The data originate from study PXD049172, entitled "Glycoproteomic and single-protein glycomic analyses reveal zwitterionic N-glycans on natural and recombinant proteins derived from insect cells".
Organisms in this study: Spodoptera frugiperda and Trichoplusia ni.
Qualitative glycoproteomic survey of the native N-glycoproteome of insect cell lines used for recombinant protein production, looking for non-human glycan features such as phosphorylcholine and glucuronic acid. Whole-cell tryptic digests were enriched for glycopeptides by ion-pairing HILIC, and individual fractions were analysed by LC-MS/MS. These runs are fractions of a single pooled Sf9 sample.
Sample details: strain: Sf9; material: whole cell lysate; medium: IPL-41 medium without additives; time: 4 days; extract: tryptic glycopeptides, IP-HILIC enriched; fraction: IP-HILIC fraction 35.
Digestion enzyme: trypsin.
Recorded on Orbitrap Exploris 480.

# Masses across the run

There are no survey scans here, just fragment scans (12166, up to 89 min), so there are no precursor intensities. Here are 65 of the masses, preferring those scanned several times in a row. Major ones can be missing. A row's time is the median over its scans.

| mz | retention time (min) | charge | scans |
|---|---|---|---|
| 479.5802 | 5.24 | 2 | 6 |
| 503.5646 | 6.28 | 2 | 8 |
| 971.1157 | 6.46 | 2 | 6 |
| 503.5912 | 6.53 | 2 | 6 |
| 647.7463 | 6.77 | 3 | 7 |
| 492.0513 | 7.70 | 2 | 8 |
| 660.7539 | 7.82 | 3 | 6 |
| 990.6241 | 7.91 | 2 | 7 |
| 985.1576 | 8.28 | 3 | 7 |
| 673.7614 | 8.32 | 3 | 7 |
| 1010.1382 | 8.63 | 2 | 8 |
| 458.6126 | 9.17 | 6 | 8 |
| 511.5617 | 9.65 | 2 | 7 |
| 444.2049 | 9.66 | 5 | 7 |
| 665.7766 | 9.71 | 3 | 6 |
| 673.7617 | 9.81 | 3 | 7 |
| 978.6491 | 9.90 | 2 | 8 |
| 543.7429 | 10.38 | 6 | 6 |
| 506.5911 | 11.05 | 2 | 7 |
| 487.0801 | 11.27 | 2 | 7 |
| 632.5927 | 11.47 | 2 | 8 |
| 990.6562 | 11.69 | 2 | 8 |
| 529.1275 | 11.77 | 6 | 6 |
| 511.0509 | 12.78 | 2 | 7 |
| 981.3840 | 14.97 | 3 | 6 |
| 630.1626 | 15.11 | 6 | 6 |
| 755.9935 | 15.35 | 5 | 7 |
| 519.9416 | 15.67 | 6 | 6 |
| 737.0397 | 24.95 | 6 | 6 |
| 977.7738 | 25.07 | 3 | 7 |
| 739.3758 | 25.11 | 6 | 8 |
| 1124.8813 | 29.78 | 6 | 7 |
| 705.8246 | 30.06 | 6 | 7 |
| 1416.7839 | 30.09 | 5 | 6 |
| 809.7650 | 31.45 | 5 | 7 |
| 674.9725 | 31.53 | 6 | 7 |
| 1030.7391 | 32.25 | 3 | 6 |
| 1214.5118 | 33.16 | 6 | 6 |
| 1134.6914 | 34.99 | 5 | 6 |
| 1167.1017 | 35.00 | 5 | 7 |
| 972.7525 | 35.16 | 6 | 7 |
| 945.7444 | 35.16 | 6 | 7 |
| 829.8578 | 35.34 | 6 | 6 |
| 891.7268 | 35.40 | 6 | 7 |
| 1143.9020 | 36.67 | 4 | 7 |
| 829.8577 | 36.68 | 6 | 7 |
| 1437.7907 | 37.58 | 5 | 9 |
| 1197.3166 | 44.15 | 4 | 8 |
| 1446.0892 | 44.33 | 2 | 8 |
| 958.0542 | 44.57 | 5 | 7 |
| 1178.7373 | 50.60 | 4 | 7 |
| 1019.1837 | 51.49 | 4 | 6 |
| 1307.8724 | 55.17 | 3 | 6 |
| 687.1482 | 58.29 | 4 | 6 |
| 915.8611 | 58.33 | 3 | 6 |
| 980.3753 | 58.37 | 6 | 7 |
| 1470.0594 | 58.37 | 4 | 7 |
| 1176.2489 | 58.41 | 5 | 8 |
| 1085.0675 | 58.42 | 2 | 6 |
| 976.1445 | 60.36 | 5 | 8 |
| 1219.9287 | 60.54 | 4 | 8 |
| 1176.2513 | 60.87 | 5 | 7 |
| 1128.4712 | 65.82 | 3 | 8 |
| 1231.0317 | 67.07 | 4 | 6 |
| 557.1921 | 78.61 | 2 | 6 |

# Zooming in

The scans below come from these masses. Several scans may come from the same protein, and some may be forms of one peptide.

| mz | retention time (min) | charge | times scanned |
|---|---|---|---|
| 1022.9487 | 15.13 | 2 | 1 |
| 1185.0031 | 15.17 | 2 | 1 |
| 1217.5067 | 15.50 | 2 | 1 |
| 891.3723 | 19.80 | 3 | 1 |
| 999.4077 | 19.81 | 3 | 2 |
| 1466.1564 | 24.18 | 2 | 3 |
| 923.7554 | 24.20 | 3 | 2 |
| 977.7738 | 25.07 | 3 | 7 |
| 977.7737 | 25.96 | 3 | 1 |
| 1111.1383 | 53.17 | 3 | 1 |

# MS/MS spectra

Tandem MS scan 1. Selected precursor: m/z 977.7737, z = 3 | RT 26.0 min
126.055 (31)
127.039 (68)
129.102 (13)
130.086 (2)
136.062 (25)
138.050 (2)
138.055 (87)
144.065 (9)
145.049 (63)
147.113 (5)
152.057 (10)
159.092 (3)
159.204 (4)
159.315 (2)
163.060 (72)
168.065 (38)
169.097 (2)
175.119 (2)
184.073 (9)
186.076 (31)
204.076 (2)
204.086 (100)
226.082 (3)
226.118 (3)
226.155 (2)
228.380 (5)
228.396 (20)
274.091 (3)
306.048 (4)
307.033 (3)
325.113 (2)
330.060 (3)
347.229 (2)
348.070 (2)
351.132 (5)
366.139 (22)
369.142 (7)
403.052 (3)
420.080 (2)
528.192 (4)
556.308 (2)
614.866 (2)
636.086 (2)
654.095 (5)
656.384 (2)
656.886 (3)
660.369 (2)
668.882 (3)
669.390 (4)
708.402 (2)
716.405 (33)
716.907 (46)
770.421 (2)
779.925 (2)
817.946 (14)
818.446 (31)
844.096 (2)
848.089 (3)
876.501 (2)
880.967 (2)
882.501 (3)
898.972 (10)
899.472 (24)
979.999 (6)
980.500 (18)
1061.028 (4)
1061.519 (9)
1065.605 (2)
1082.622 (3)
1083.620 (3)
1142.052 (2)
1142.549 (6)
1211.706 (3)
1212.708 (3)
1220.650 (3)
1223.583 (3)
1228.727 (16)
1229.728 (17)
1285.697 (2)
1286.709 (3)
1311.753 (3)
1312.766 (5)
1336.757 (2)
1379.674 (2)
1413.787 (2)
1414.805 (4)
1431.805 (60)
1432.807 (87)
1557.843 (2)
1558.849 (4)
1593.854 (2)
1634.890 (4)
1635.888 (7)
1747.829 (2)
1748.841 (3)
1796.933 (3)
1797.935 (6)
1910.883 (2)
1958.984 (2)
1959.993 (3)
Fragment matches:
- 147.113: y1
- 347.229: y3
- 556.308: b6
- 669.390: b7
- 882.501: b9
- 1082.622: b11
- 129.102: y1-H2O
- 130.086: y1-NH3
- 1065.605: b11-NH3
- 138.055: ox HexNAc fragment
- 144.065: ox HexNAc fragment
- 168.065: ox HexNAc-2H2O
- 186.076: ox HexNAc-H2O
- 204.086: ox HexNAc
- 366.139: ox HexHexNAc
- 528.192: ox Hex2HexNAc
- 614.866: Y0(2+)
- 716.405: Y1(2+)
- 817.946: Y2(2+)
- 898.972: Y3(2+)
- 979.999: Y4(2+)
- 1061.028: Y5(2+)
- 1228.727: Y0
- 1431.805: Y1
- 1634.890: Y2
- 1796.933: Y3
- 1958.984: Y4
- 716.907: Y1(2+)+i
- 1083.620: b11+i
- 1229.728: Y0+i
- 1432.807: Y1+i
- 1635.888: Y2+i
- 1797.935: Y3+i
- 1959.993: Y4+i
Peptide call: LGAEGKLN[Glycan:HexNAc2Hex8]VTVK, 90%

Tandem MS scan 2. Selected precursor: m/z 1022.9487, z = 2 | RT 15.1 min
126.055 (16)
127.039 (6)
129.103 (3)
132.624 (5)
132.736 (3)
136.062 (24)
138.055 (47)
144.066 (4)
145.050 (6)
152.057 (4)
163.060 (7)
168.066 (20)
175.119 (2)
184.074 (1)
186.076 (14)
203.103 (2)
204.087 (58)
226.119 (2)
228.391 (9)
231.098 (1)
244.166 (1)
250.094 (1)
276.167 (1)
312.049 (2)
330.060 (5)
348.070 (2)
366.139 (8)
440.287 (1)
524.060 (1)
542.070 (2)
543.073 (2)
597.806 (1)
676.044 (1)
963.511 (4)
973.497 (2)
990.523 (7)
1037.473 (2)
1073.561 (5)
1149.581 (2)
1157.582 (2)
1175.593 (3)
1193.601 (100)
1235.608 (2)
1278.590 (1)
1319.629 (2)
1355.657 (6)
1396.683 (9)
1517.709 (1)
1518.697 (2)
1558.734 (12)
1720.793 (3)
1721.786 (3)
Fragment matches:
- 175.119: y1
- 276.167: y2
- 231.098: b2
- 203.103: a2
- 138.055: ox HexNAc fragment
- 144.066: ox HexNAc fragment
- 168.066: ox HexNAc-2H2O
- 186.076: ox HexNAc-H2O
- 204.087: ox HexNAc
- 366.139: ox HexHexNAc
- 990.523: Y0
- 1193.601: Y1
- 1396.683: Y2
- 1558.734: Y3
- 1720.793: Y4
- 1721.786: Y4+i
Peptide call: TESALN[Glycan:HexNAc2Hex4]VTR, 90%

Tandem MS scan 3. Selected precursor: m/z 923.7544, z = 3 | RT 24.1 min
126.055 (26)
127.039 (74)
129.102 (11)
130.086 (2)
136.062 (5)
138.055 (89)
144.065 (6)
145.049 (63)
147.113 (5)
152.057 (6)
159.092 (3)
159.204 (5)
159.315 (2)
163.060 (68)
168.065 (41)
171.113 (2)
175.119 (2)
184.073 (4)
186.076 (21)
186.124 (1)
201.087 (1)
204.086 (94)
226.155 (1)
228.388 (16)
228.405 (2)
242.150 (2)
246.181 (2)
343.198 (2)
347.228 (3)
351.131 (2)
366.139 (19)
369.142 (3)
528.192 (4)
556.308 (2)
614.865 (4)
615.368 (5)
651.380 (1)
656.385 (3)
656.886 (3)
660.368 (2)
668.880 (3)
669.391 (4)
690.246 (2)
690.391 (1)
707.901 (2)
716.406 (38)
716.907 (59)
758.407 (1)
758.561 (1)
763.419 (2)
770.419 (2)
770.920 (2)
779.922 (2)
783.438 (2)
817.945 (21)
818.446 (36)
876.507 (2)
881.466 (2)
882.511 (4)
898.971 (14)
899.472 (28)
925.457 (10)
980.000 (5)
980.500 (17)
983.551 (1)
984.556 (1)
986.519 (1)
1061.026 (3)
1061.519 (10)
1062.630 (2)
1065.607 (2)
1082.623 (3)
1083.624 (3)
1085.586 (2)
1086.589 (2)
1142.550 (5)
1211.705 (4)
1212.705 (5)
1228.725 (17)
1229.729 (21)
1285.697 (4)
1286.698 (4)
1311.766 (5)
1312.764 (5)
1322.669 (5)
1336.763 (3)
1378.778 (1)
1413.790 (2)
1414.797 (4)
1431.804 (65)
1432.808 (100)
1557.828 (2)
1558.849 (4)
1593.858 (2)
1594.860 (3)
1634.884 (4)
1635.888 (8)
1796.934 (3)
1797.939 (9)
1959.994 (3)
Fragment matches:
- 147.113: y1
- 246.181: y2
- 347.228: y3
- 171.113: b2
- 242.150: b3
- 556.308: b6
- 669.391: b7
- 783.438: b8
- 882.511: b9
- 983.551: b10
- 1082.623: b11
- 129.102: y1-H2O
- 130.086: y1-NH3
- 651.380: b7-H2O
- 138.055: ox HexNAc fragment
- 144.065: ox HexNAc fragment
- 168.065: ox HexNAc-2H2O
- 186.076: ox HexNAc-H2O
- 204.086: ox HexNAc
- 366.139: ox HexHexNAc
- 528.192: ox Hex2HexNAc
- 614.865: Y0(2+)
- 716.406: Y1(2+)
- 817.945: Y2(2+)
- 898.971: Y3(2+)
- 980.000: Y4(2+)
- 1061.026: Y5(2+)
- 1228.725: Y0
- 1431.804: Y1
- 1634.884: Y2
- 1796.934: Y3
- 186.124: int. GK
- 201.087: int. AE
- 615.368: Y0(2+)+i
- 716.907: Y1(2+)+i
- 818.446: Y2(2+)+i
- 899.472: Y3(2+)+i
- 984.556: b10+i
- 1083.624: b11+i
- 1229.729: Y0+i
- 1432.808: Y1+i
- 1635.888: Y2+i
Peptide call: LGAEGKLN[Glycan:HexNAc2Hex7]VTVK, 90%

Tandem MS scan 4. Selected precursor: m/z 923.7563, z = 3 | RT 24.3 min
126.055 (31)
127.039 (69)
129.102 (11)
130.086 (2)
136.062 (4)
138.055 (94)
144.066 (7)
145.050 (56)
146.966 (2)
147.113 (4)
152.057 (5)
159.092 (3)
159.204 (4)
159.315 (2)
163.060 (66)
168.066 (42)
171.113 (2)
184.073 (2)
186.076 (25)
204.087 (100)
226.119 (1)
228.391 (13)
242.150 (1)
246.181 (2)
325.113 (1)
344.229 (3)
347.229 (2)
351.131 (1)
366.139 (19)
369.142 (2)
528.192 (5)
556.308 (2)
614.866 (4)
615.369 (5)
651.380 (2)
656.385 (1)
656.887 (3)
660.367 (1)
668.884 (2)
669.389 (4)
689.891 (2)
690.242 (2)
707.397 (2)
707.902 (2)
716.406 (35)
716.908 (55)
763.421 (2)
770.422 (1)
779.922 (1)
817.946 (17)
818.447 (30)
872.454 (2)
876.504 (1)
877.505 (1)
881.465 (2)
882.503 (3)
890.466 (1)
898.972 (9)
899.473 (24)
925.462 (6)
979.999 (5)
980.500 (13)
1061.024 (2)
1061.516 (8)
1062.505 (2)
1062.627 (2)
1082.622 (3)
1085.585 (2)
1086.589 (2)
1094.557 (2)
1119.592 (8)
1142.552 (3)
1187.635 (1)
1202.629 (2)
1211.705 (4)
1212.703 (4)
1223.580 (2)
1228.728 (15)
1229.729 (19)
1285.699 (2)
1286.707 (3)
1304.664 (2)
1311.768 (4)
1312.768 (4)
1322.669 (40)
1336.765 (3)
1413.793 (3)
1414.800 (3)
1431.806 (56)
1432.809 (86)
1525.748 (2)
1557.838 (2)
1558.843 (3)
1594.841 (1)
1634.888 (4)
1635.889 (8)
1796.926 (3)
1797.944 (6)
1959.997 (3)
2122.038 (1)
Fragment matches:
- 147.113: y1
- 246.181: y2
- 347.229: y3
- 171.113: b2
- 242.150: b3
- 556.308: b6
- 669.389: b7
- 882.503: b9
- 1082.622: b11
- 129.102: y1-H2O
- 130.086: y1-NH3
- 651.380: b7-H2O
- 138.055: ox HexNAc fragment
- 144.066: ox HexNAc fragment
- 168.066: ox HexNAc-2H2O
- 186.076: ox HexNAc-H2O
- 204.087: ox HexNAc
- 366.139: ox HexHexNAc
- 528.192: ox Hex2HexNAc
- 614.866: Y0(2+)
- 716.406: Y1(2+)
- 817.946: Y2(2+)
- 898.972: Y3(2+)
- 979.999: Y4(2+)
- 1061.024: Y5(2+)
- 1228.728: Y0
- 1431.806: Y1
- 1634.888: Y2
- 1796.926: Y3
- 615.369: Y0(2+)+i
- 716.908: Y1(2+)+i
- 818.447: Y2(2+)+i
- 1229.729: Y0+i
- 1432.809: Y1+i
- 1635.889: Y2+i
Peptide call: LGAEGKLN[Glycan:HexNAc2Hex7]VTVK, 90%

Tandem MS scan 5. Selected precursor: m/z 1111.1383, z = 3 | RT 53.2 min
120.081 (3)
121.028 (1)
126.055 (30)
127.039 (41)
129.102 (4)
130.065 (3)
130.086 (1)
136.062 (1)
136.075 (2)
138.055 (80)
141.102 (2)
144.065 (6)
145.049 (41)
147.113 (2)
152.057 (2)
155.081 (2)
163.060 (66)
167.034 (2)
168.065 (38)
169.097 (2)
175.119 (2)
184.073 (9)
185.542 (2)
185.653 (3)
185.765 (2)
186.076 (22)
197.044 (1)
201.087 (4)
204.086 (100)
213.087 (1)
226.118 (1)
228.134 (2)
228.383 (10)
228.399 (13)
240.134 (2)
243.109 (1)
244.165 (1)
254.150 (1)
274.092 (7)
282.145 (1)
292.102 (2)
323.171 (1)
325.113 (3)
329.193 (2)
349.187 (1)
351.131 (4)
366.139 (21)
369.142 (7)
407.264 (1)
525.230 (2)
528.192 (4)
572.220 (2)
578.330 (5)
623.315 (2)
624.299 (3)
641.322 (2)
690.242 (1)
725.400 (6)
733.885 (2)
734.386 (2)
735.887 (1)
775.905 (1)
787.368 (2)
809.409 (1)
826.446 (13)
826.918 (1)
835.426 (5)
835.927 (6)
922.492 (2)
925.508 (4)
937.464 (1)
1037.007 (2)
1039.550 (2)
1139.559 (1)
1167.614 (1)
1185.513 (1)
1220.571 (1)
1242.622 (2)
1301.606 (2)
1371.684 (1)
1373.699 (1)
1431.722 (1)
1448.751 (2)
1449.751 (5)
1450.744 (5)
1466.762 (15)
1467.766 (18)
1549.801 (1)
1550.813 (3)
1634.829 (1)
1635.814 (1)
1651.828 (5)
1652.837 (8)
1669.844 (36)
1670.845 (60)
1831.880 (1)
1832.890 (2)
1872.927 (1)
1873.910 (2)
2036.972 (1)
Fragment matches:
- 147.113: y1
- 407.264: y3
- 578.330: y5
- 725.400: y6
- 826.446: y7
- 925.508: y8
- 1039.550: y9
- 1167.614: y10
- 201.087: b2
- 641.322: b6
- 129.102: y1-H2O
- 130.086: y1-NH3
- 809.409: y7-NH3
- 282.145: b3-H2O
- 525.230: b5-NH3
- 623.315: b6-H2O
- 624.299: b6-NH3
- 138.055: ox HexNAc fragment
- 144.065: ox HexNAc fragment
- 168.065: ox HexNAc-2H2O
- 186.076: ox HexNAc-H2O
- 204.086: ox HexNAc
- 366.139: ox HexHexNAc
- 528.192: ox Hex2HexNAc
- 733.885: Y0(2+)
- 835.426: Y1(2+)
- 1466.762: Y0
- 1669.844: Y1
- 1872.927: Y2
- 228.134: int. VQ
- 243.109: int. QN
- 120.081: Imm-F
- 734.386: Y0(2+)+i
- 835.927: Y1(2+)+i
- 1467.766: Y0+i
- 1670.845: Y1+i
Peptide call: EAVQNVTFGNFLK with an N-glycan of about 1865 Da, composition not settled, 90%

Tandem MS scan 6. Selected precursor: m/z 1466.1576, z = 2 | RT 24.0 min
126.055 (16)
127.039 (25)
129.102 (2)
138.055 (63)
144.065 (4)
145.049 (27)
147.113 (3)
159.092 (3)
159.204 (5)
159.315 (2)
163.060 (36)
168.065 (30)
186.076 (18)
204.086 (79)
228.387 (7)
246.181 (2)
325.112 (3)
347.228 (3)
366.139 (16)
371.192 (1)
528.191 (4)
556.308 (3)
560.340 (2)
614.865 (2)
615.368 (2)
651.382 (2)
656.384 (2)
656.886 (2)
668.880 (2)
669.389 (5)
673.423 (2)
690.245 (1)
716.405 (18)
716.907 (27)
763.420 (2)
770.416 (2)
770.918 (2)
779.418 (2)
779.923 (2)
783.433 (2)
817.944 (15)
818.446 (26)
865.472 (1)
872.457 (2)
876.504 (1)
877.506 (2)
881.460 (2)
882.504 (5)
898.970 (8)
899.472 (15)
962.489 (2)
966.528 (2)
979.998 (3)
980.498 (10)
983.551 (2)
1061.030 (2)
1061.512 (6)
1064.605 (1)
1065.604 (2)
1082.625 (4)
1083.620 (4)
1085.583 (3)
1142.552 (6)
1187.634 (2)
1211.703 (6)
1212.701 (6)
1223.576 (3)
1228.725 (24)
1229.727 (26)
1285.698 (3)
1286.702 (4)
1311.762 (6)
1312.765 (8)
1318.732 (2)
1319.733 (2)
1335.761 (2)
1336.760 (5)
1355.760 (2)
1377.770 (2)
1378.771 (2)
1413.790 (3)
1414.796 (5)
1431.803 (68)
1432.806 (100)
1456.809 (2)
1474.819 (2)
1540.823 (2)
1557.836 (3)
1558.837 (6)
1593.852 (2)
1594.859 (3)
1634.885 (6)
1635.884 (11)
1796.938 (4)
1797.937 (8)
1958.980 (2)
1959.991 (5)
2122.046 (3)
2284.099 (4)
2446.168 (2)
Fragment matches:
- 147.113: y1
- 246.181: y2
- 347.228: y3
- 560.340: y5
- 673.423: y6
- 371.192: b4
- 556.308: b6
- 669.389: b7
- 783.433: b8
- 882.504: b9
- 983.551: b10
- 1082.625: b11
- 129.102: y1-H2O
- 651.382: b7-H2O
- 865.472: b9-NH3
- 966.528: b10-NH3
- 1064.605: b11-H2O
- 138.055: ox HexNAc fragment
- 144.065: ox HexNAc fragment
- 168.065: ox HexNAc-2H2O
- 186.076: ox HexNAc-H2O
- 204.086: ox HexNAc
- 366.139: ox HexHexNAc
- 528.191: ox Hex2HexNAc
- 614.865: Y0(2+)
- 716.405: Y1(2+)
- 817.944: Y2(2+)
- 898.970: Y3(2+)
- 979.998: Y4(2+)
- 1061.030: Y5(2+)
- 1228.725: Y0
- 1431.803: Y1
- 1634.885: Y2
- 1796.938: Y3
- 1958.980: Y4
- 615.368: Y0(2+)+i
- 716.907: Y1(2+)+i
- 818.446: Y2(2+)+i
- 899.472: Y3(2+)+i
- 1083.620: b11+i
- 1229.727: Y0+i
- 1432.806: Y1+i
- 1635.884: Y2+i
- 1797.937: Y3+i
- 1959.991: Y4+i
Peptide call: LGAEGKLN[Glycan:HexNAc2Hex8]VTVK, 90%

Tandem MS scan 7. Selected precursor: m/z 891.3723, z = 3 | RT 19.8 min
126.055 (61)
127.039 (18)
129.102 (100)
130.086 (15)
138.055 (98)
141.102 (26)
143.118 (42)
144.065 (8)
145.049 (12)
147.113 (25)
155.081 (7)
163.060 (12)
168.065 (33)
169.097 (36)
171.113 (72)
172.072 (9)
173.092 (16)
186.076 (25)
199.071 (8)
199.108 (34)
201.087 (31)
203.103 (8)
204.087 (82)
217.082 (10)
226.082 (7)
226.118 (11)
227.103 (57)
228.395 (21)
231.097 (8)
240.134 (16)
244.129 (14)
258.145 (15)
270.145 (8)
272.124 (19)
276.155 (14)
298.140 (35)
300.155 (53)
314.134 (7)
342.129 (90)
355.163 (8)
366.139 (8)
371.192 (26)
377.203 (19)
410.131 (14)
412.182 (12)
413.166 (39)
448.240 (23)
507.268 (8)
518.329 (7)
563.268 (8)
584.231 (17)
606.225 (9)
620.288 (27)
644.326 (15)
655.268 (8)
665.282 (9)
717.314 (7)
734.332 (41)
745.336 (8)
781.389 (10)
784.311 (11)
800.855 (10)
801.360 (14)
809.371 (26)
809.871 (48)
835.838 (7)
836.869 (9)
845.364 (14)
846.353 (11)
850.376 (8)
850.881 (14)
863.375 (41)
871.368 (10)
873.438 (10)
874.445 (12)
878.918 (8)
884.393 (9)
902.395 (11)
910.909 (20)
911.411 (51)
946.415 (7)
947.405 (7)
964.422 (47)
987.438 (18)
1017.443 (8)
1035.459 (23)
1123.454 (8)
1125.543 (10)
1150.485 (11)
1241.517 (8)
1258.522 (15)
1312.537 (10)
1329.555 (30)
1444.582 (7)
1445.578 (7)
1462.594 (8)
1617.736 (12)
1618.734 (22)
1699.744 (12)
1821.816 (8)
Fragment matches:
- 507.268: y4
- 644.326: y5
- 781.389: y6
- 1125.543: y9
- 563.268: y9(2+)
- 1258.522: b10
- 1329.555: b11
- 665.282: b11(2+)
- 1241.517: b10-NH3
- 1312.537: b11-NH3
- 138.055: ox HexNAc fragment
- 144.065: ox HexNAc fragment
- 168.065: ox HexNAc-2H2O
- 186.076: ox HexNAc-H2O
- 204.087: ox HexNAc
- 366.139: ox HexHexNAc
- 809.371: Y0(2+)
- 910.909: Y1(2+)
- 1617.736: Y0
- 809.871: Y0(2+)+i
- 1618.734: Y0+i
Peptide call: N[Glycan:HexNAc2Hex4]NTYAC[Carbamidomethyl]LHHFANR, 90%

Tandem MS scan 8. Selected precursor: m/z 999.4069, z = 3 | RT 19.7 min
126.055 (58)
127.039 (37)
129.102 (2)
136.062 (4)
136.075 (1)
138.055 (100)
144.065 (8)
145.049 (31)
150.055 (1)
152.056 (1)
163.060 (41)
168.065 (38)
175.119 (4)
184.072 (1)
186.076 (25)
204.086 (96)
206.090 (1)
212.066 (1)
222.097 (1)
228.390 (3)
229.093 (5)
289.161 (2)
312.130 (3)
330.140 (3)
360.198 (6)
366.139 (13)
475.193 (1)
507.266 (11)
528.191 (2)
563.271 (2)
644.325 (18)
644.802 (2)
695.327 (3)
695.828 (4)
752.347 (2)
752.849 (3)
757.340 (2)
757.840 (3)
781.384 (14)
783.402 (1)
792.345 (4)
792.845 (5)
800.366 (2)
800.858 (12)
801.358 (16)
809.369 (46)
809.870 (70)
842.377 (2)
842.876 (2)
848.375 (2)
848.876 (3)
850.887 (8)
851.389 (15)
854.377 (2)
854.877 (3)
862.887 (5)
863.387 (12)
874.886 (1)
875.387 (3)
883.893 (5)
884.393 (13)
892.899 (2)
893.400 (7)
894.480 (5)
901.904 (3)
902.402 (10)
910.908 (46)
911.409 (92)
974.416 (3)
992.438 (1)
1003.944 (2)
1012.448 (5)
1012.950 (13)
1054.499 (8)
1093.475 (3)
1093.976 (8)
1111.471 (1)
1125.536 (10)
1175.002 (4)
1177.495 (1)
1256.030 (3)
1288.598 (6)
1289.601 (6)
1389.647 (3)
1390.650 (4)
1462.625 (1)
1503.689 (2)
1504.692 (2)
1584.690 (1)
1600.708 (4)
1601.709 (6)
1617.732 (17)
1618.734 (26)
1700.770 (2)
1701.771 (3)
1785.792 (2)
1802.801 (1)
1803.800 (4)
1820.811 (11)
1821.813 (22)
Fragment matches:
- 175.119: y1
- 289.161: y2
- 360.198: y3
- 507.266: y4
- 644.325: y5
- 781.384: y6
- 1054.499: y8
- 1125.536: y9
- 563.271: y9(2+)
- 1288.598: y10
- 644.802: y10(2+)
- 1389.647: y11
- 695.327: y11(2+)
- 1503.689: y12
- 752.347: y12(2+)
- 229.093: b2
- 330.140: b3
- 974.416: b8
- 1111.471: b9
- 212.066: b2-NH3
- 312.130: b3-H2O
- 475.193: b4-H2O
- 138.055: ox HexNAc fragment
- 144.065: ox HexNAc fragment
- 168.065: ox HexNAc-2H2O
- 186.076: ox HexNAc-H2O
- 204.086: ox HexNAc
- 366.139: ox HexHexNAc
- 528.191: ox Hex2HexNAc
- 809.369: Y0(2+)
- 910.908: Y1(2+)
- 1012.448: Y2(2+)
- 1617.732: Y0
- 1820.811: Y1
- 136.075: Imm-Y
- 695.828: y11(2+)+i
- 752.849: y12(2+)+i
- 809.870: Y0(2+)+i
- 911.409: Y1(2+)+i
- 1289.601: y10+i
- 1390.650: y11+i
- 1504.692: y12+i
- 1618.734: Y0+i
- 1821.813: Y1+i
Peptide call: N[Glycan:HexNAc2Hex6]NTYAC[Carbamidomethyl]LHHFANR, 90%

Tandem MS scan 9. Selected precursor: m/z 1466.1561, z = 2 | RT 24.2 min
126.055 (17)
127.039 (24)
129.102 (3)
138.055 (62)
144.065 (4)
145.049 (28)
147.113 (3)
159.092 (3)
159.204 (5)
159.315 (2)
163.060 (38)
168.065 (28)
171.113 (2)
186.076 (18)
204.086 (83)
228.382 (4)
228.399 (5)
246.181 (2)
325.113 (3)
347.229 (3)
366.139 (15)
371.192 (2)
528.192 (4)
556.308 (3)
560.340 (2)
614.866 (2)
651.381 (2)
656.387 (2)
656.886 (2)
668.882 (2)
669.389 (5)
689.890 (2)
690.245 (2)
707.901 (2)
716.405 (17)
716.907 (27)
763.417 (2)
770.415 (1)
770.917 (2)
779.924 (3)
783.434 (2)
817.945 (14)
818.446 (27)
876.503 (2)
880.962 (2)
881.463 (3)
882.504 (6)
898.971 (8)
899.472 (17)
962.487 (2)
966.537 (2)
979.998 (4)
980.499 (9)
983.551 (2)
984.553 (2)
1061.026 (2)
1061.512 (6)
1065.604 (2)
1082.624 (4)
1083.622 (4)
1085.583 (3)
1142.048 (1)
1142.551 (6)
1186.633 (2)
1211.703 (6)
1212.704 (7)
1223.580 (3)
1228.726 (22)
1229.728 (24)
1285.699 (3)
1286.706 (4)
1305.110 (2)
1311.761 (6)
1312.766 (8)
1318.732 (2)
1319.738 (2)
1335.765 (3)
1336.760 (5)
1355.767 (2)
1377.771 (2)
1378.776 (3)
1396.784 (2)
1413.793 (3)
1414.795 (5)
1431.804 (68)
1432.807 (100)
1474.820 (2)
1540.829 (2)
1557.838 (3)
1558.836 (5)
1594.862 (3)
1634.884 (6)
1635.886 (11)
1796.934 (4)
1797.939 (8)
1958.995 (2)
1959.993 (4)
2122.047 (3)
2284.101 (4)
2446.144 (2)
Fragment matches:
- 147.113: y1
- 246.181: y2
- 347.229: y3
- 560.340: y5
- 171.113: b2
- 371.192: b4
- 556.308: b6
- 669.389: b7
- 783.434: b8
- 882.504: b9
- 983.551: b10
- 1082.624: b11
- 129.102: y1-H2O
- 651.381: b7-H2O
- 138.055: ox HexNAc fragment
- 144.065: ox HexNAc fragment
- 168.065: ox HexNAc-2H2O
- 186.076: ox HexNAc-H2O
- 204.086: ox HexNAc
- 366.139: ox HexHexNAc
- 528.192: ox Hex2HexNAc
- 614.866: Y0(2+)
- 716.405: Y1(2+)
- 817.945: Y2(2+)
- 898.971: Y3(2+)
- 979.998: Y4(2+)
- 1061.026: Y5(2+)
- 1228.726: Y0
- 1431.804: Y1
- 1634.884: Y2
- 1796.934: Y3
- 1958.995: Y4
- 716.907: Y1(2+)+i
- 818.446: Y2(2+)+i
- 899.472: Y3(2+)+i
- 980.499: Y4(2+)+i
- 984.553: b10+i
- 1083.622: b11+i
- 1229.728: Y0+i
- 1432.807: Y1+i
- 1635.886: Y2+i
Peptide call: LGAEGKLN[Glycan:HexNAc2Hex8]VTVK, 90%

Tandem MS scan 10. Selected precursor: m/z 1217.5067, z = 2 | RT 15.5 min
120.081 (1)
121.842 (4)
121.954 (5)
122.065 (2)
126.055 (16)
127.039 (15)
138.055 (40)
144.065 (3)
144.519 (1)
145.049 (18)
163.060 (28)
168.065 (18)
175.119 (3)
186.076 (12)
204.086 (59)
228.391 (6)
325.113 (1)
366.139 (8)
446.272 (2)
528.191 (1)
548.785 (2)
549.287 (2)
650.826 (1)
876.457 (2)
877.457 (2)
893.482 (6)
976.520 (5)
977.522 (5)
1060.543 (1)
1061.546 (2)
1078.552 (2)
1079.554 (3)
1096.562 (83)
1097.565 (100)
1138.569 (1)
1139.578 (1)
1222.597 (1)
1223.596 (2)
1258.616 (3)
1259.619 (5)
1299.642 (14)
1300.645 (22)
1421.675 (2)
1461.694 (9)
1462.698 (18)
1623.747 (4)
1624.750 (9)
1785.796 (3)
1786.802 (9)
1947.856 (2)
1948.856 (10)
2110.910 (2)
Fragment matches:
- 175.119: y1
- 446.272: y4
- 138.055: ox HexNAc fragment
- 144.065: ox HexNAc fragment
- 168.065: ox HexNAc-2H2O
- 186.076: ox HexNAc-H2O
- 204.086: ox HexNAc
- 366.139: ox HexHexNAc
- 528.191: ox Hex2HexNAc
- 548.785: Y1(2+)
- 893.482: Y0
- 1096.562: Y1
- 1299.642: Y2
- 1461.694: Y3
- 1623.747: Y4
- 1785.796: Y5
- 120.081: Imm-F
- 549.287: Y1(2+)+i
- 1097.565: Y1+i
Peptide call: FSN[Glycan:HexNAc2Hex7]VTAVR, 90%

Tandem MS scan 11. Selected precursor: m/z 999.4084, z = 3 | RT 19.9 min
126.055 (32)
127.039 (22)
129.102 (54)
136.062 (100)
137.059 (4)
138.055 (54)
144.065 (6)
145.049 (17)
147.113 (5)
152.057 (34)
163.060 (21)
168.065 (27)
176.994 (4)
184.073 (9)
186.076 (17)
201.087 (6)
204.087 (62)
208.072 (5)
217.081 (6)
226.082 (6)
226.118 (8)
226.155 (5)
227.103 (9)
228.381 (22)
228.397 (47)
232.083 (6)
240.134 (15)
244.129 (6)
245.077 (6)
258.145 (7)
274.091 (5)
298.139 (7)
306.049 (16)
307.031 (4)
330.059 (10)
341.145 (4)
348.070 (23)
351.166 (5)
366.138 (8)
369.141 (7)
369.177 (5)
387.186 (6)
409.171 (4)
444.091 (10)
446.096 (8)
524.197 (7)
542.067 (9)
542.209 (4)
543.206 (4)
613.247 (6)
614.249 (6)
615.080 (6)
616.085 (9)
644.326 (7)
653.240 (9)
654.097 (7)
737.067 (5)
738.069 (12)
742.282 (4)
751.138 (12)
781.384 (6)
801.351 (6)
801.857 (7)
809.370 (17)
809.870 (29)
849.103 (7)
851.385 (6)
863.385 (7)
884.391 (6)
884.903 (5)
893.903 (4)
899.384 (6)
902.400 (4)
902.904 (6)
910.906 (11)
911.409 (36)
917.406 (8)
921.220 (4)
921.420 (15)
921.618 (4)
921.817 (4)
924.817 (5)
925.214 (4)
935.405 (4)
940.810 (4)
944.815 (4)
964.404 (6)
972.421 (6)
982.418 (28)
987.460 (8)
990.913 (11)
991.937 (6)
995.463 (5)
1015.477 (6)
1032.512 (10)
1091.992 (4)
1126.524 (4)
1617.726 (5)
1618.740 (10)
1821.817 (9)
Fragment matches: no assignments
Peptide call: no confident match

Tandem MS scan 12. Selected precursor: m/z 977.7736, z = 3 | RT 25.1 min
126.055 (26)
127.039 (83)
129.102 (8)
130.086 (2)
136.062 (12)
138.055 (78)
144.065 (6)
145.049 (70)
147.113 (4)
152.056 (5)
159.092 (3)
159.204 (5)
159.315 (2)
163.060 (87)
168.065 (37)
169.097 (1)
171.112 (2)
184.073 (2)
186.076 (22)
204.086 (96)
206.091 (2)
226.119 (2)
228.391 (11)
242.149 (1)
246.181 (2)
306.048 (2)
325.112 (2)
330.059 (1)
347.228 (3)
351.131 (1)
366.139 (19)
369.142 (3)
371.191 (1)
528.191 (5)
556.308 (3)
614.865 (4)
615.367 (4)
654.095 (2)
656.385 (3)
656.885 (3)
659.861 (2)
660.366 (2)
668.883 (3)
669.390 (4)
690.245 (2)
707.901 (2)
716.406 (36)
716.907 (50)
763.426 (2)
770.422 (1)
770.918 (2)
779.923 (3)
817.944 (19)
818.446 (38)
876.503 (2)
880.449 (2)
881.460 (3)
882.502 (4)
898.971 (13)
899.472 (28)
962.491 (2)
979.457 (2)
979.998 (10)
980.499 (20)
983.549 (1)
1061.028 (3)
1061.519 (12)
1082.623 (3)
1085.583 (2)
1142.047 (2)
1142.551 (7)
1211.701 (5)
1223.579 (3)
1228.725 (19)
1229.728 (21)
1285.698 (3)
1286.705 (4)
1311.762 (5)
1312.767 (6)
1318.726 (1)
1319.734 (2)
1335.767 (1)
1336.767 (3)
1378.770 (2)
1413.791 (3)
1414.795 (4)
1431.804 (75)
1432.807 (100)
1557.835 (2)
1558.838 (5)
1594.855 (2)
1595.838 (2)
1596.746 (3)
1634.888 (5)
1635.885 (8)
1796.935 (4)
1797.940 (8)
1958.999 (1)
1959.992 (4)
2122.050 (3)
Fragment matches:
- 147.113: y1
- 246.181: y2
- 347.228: y3
- 171.112: b2
- 242.149: b3
- 371.191: b4
- 556.308: b6
- 669.390: b7
- 882.502: b9
- 983.549: b10
- 1082.623: b11
- 129.102: y1-H2O
- 130.086: y1-NH3
- 138.055: ox HexNAc fragment
- 144.065: ox HexNAc fragment
- 168.065: ox HexNAc-2H2O
- 186.076: ox HexNAc-H2O
- 204.086: ox HexNAc
- 366.139: ox HexHexNAc
- 528.191: ox Hex2HexNAc
- 614.865: Y0(2+)
- 716.406: Y1(2+)
- 817.944: Y2(2+)
- 898.971: Y3(2+)
- 979.998: Y4(2+)
- 1061.028: Y5(2+)
- 1228.725: Y0
- 1431.804: Y1
- 1634.888: Y2
- 1796.935: Y3
- 1958.999: Y4
- 615.367: Y0(2+)+i
- 716.907: Y1(2+)+i
- 980.499: Y4(2+)+i
- 1229.728: Y0+i
- 1432.807: Y1+i
- 1635.885: Y2+i
- 1797.940: Y3+i
Peptide call: LGAEGKLN[Glycan:HexNAc2Hex8]VTVK, 90%

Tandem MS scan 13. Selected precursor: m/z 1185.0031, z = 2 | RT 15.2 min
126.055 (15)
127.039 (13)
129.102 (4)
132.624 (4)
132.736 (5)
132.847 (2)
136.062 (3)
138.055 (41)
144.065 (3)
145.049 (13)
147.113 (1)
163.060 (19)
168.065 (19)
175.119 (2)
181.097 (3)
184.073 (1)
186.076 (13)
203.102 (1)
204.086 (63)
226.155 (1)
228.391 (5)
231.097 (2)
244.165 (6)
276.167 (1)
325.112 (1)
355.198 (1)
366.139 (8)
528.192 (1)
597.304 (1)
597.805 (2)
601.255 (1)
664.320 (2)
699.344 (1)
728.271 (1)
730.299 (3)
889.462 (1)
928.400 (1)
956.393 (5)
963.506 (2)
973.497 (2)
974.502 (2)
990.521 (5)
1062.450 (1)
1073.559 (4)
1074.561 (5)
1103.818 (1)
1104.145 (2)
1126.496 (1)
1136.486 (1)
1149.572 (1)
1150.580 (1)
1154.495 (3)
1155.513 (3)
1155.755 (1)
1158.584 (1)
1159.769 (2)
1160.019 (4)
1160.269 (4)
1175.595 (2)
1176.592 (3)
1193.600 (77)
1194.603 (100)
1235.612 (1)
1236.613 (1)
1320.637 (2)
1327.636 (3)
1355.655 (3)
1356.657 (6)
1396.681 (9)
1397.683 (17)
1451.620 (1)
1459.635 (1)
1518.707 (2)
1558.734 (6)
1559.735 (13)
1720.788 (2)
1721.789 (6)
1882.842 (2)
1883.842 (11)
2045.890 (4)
Fragment matches:
- 175.119: y1
- 276.167: y2
- 889.462: y8
- 231.097: b2
- 203.102: a2
- 138.055: ox HexNAc fragment
- 144.065: ox HexNAc fragment
- 168.065: ox HexNAc-2H2O
- 186.076: ox HexNAc-H2O
- 204.086: ox HexNAc
- 366.139: ox HexHexNAc
- 528.192: ox Hex2HexNAc
- 597.304: Y1(2+)
- 990.521: Y0
- 1193.600: Y1
- 1396.681: Y2
- 1558.734: Y3
- 1720.788: Y4
- 1882.842: Y5
- 1194.603: Y1+i
Peptide call: TESALN[Glycan:HexNAc2Hex6]VTR, 90%

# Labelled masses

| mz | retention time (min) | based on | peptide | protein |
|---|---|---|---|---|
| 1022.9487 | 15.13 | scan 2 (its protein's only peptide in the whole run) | TESALN[Glycan:HexNAc2Hex4]VTR | SFRICE_003104 (A0A2H1VGH5) (rests on one peptide) |
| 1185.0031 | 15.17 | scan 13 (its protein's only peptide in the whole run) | TESALN[Glycan:HexNAc2Hex6]VTR | SFRICE_003104 (A0A2H1VGH5) (rests on one peptide) |
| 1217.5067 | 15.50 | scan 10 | FSN[Glycan:HexNAc2Hex7]VTAVR | a variant or close relative of N-acetylglucosamine-6-sulfatase isoform X1 (A0A9R0EXE2) |
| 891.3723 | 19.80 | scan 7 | N[Glycan:HexNAc2Hex4]NTYAC[Carbamidomethyl]LHHFANR | N-acetylglucosamine-6-sulfatase isoform X1 (A0A9R0EXE2) |
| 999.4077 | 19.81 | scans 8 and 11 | N[Glycan:HexNAc2Hex6]NTYAC[Carbamidomethyl]LHHFANR | N-acetylglucosamine-6-sulfatase isoform X1 (A0A9R0EXE2) |
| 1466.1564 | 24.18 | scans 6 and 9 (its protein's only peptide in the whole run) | LGAEGKLN[Glycan:HexNAc2Hex8]VTVK | Fasciclin-3 isoform X1 (A0A9R0E2R3) (rests on one peptide) |
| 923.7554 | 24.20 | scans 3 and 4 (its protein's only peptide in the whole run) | LGAEGKLN[Glycan:HexNAc2Hex7]VTVK | Fasciclin-3 isoform X1 (A0A9R0E2R3) (rests on one peptide) |
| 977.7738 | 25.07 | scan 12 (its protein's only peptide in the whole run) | LGAEGKLN[Glycan:HexNAc2Hex8]VTVK | Fasciclin-3 isoform X1 (A0A9R0E2R3) (rests on one peptide) |
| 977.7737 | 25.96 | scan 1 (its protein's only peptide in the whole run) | LGAEGKLN[Glycan:HexNAc2Hex8]VTVK | Fasciclin-3 isoform X1 (A0A9R0E2R3) (rests on one peptide) |
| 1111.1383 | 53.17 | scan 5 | EAVQNVTFGNFLK, glycosylated (about 1865 Da of glycan, composition uncertain) | N-acetylglucosamine-6-sulfatase isoform X1 (A0A9R0EXE2) |

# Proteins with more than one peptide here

- Scans 5, 7, 8 and 10: 3 peptides of N-acetylglucosamine-6-sulfatase isoform X1 (LOC118274981, A0A9R0EXE2) or of its close relatives.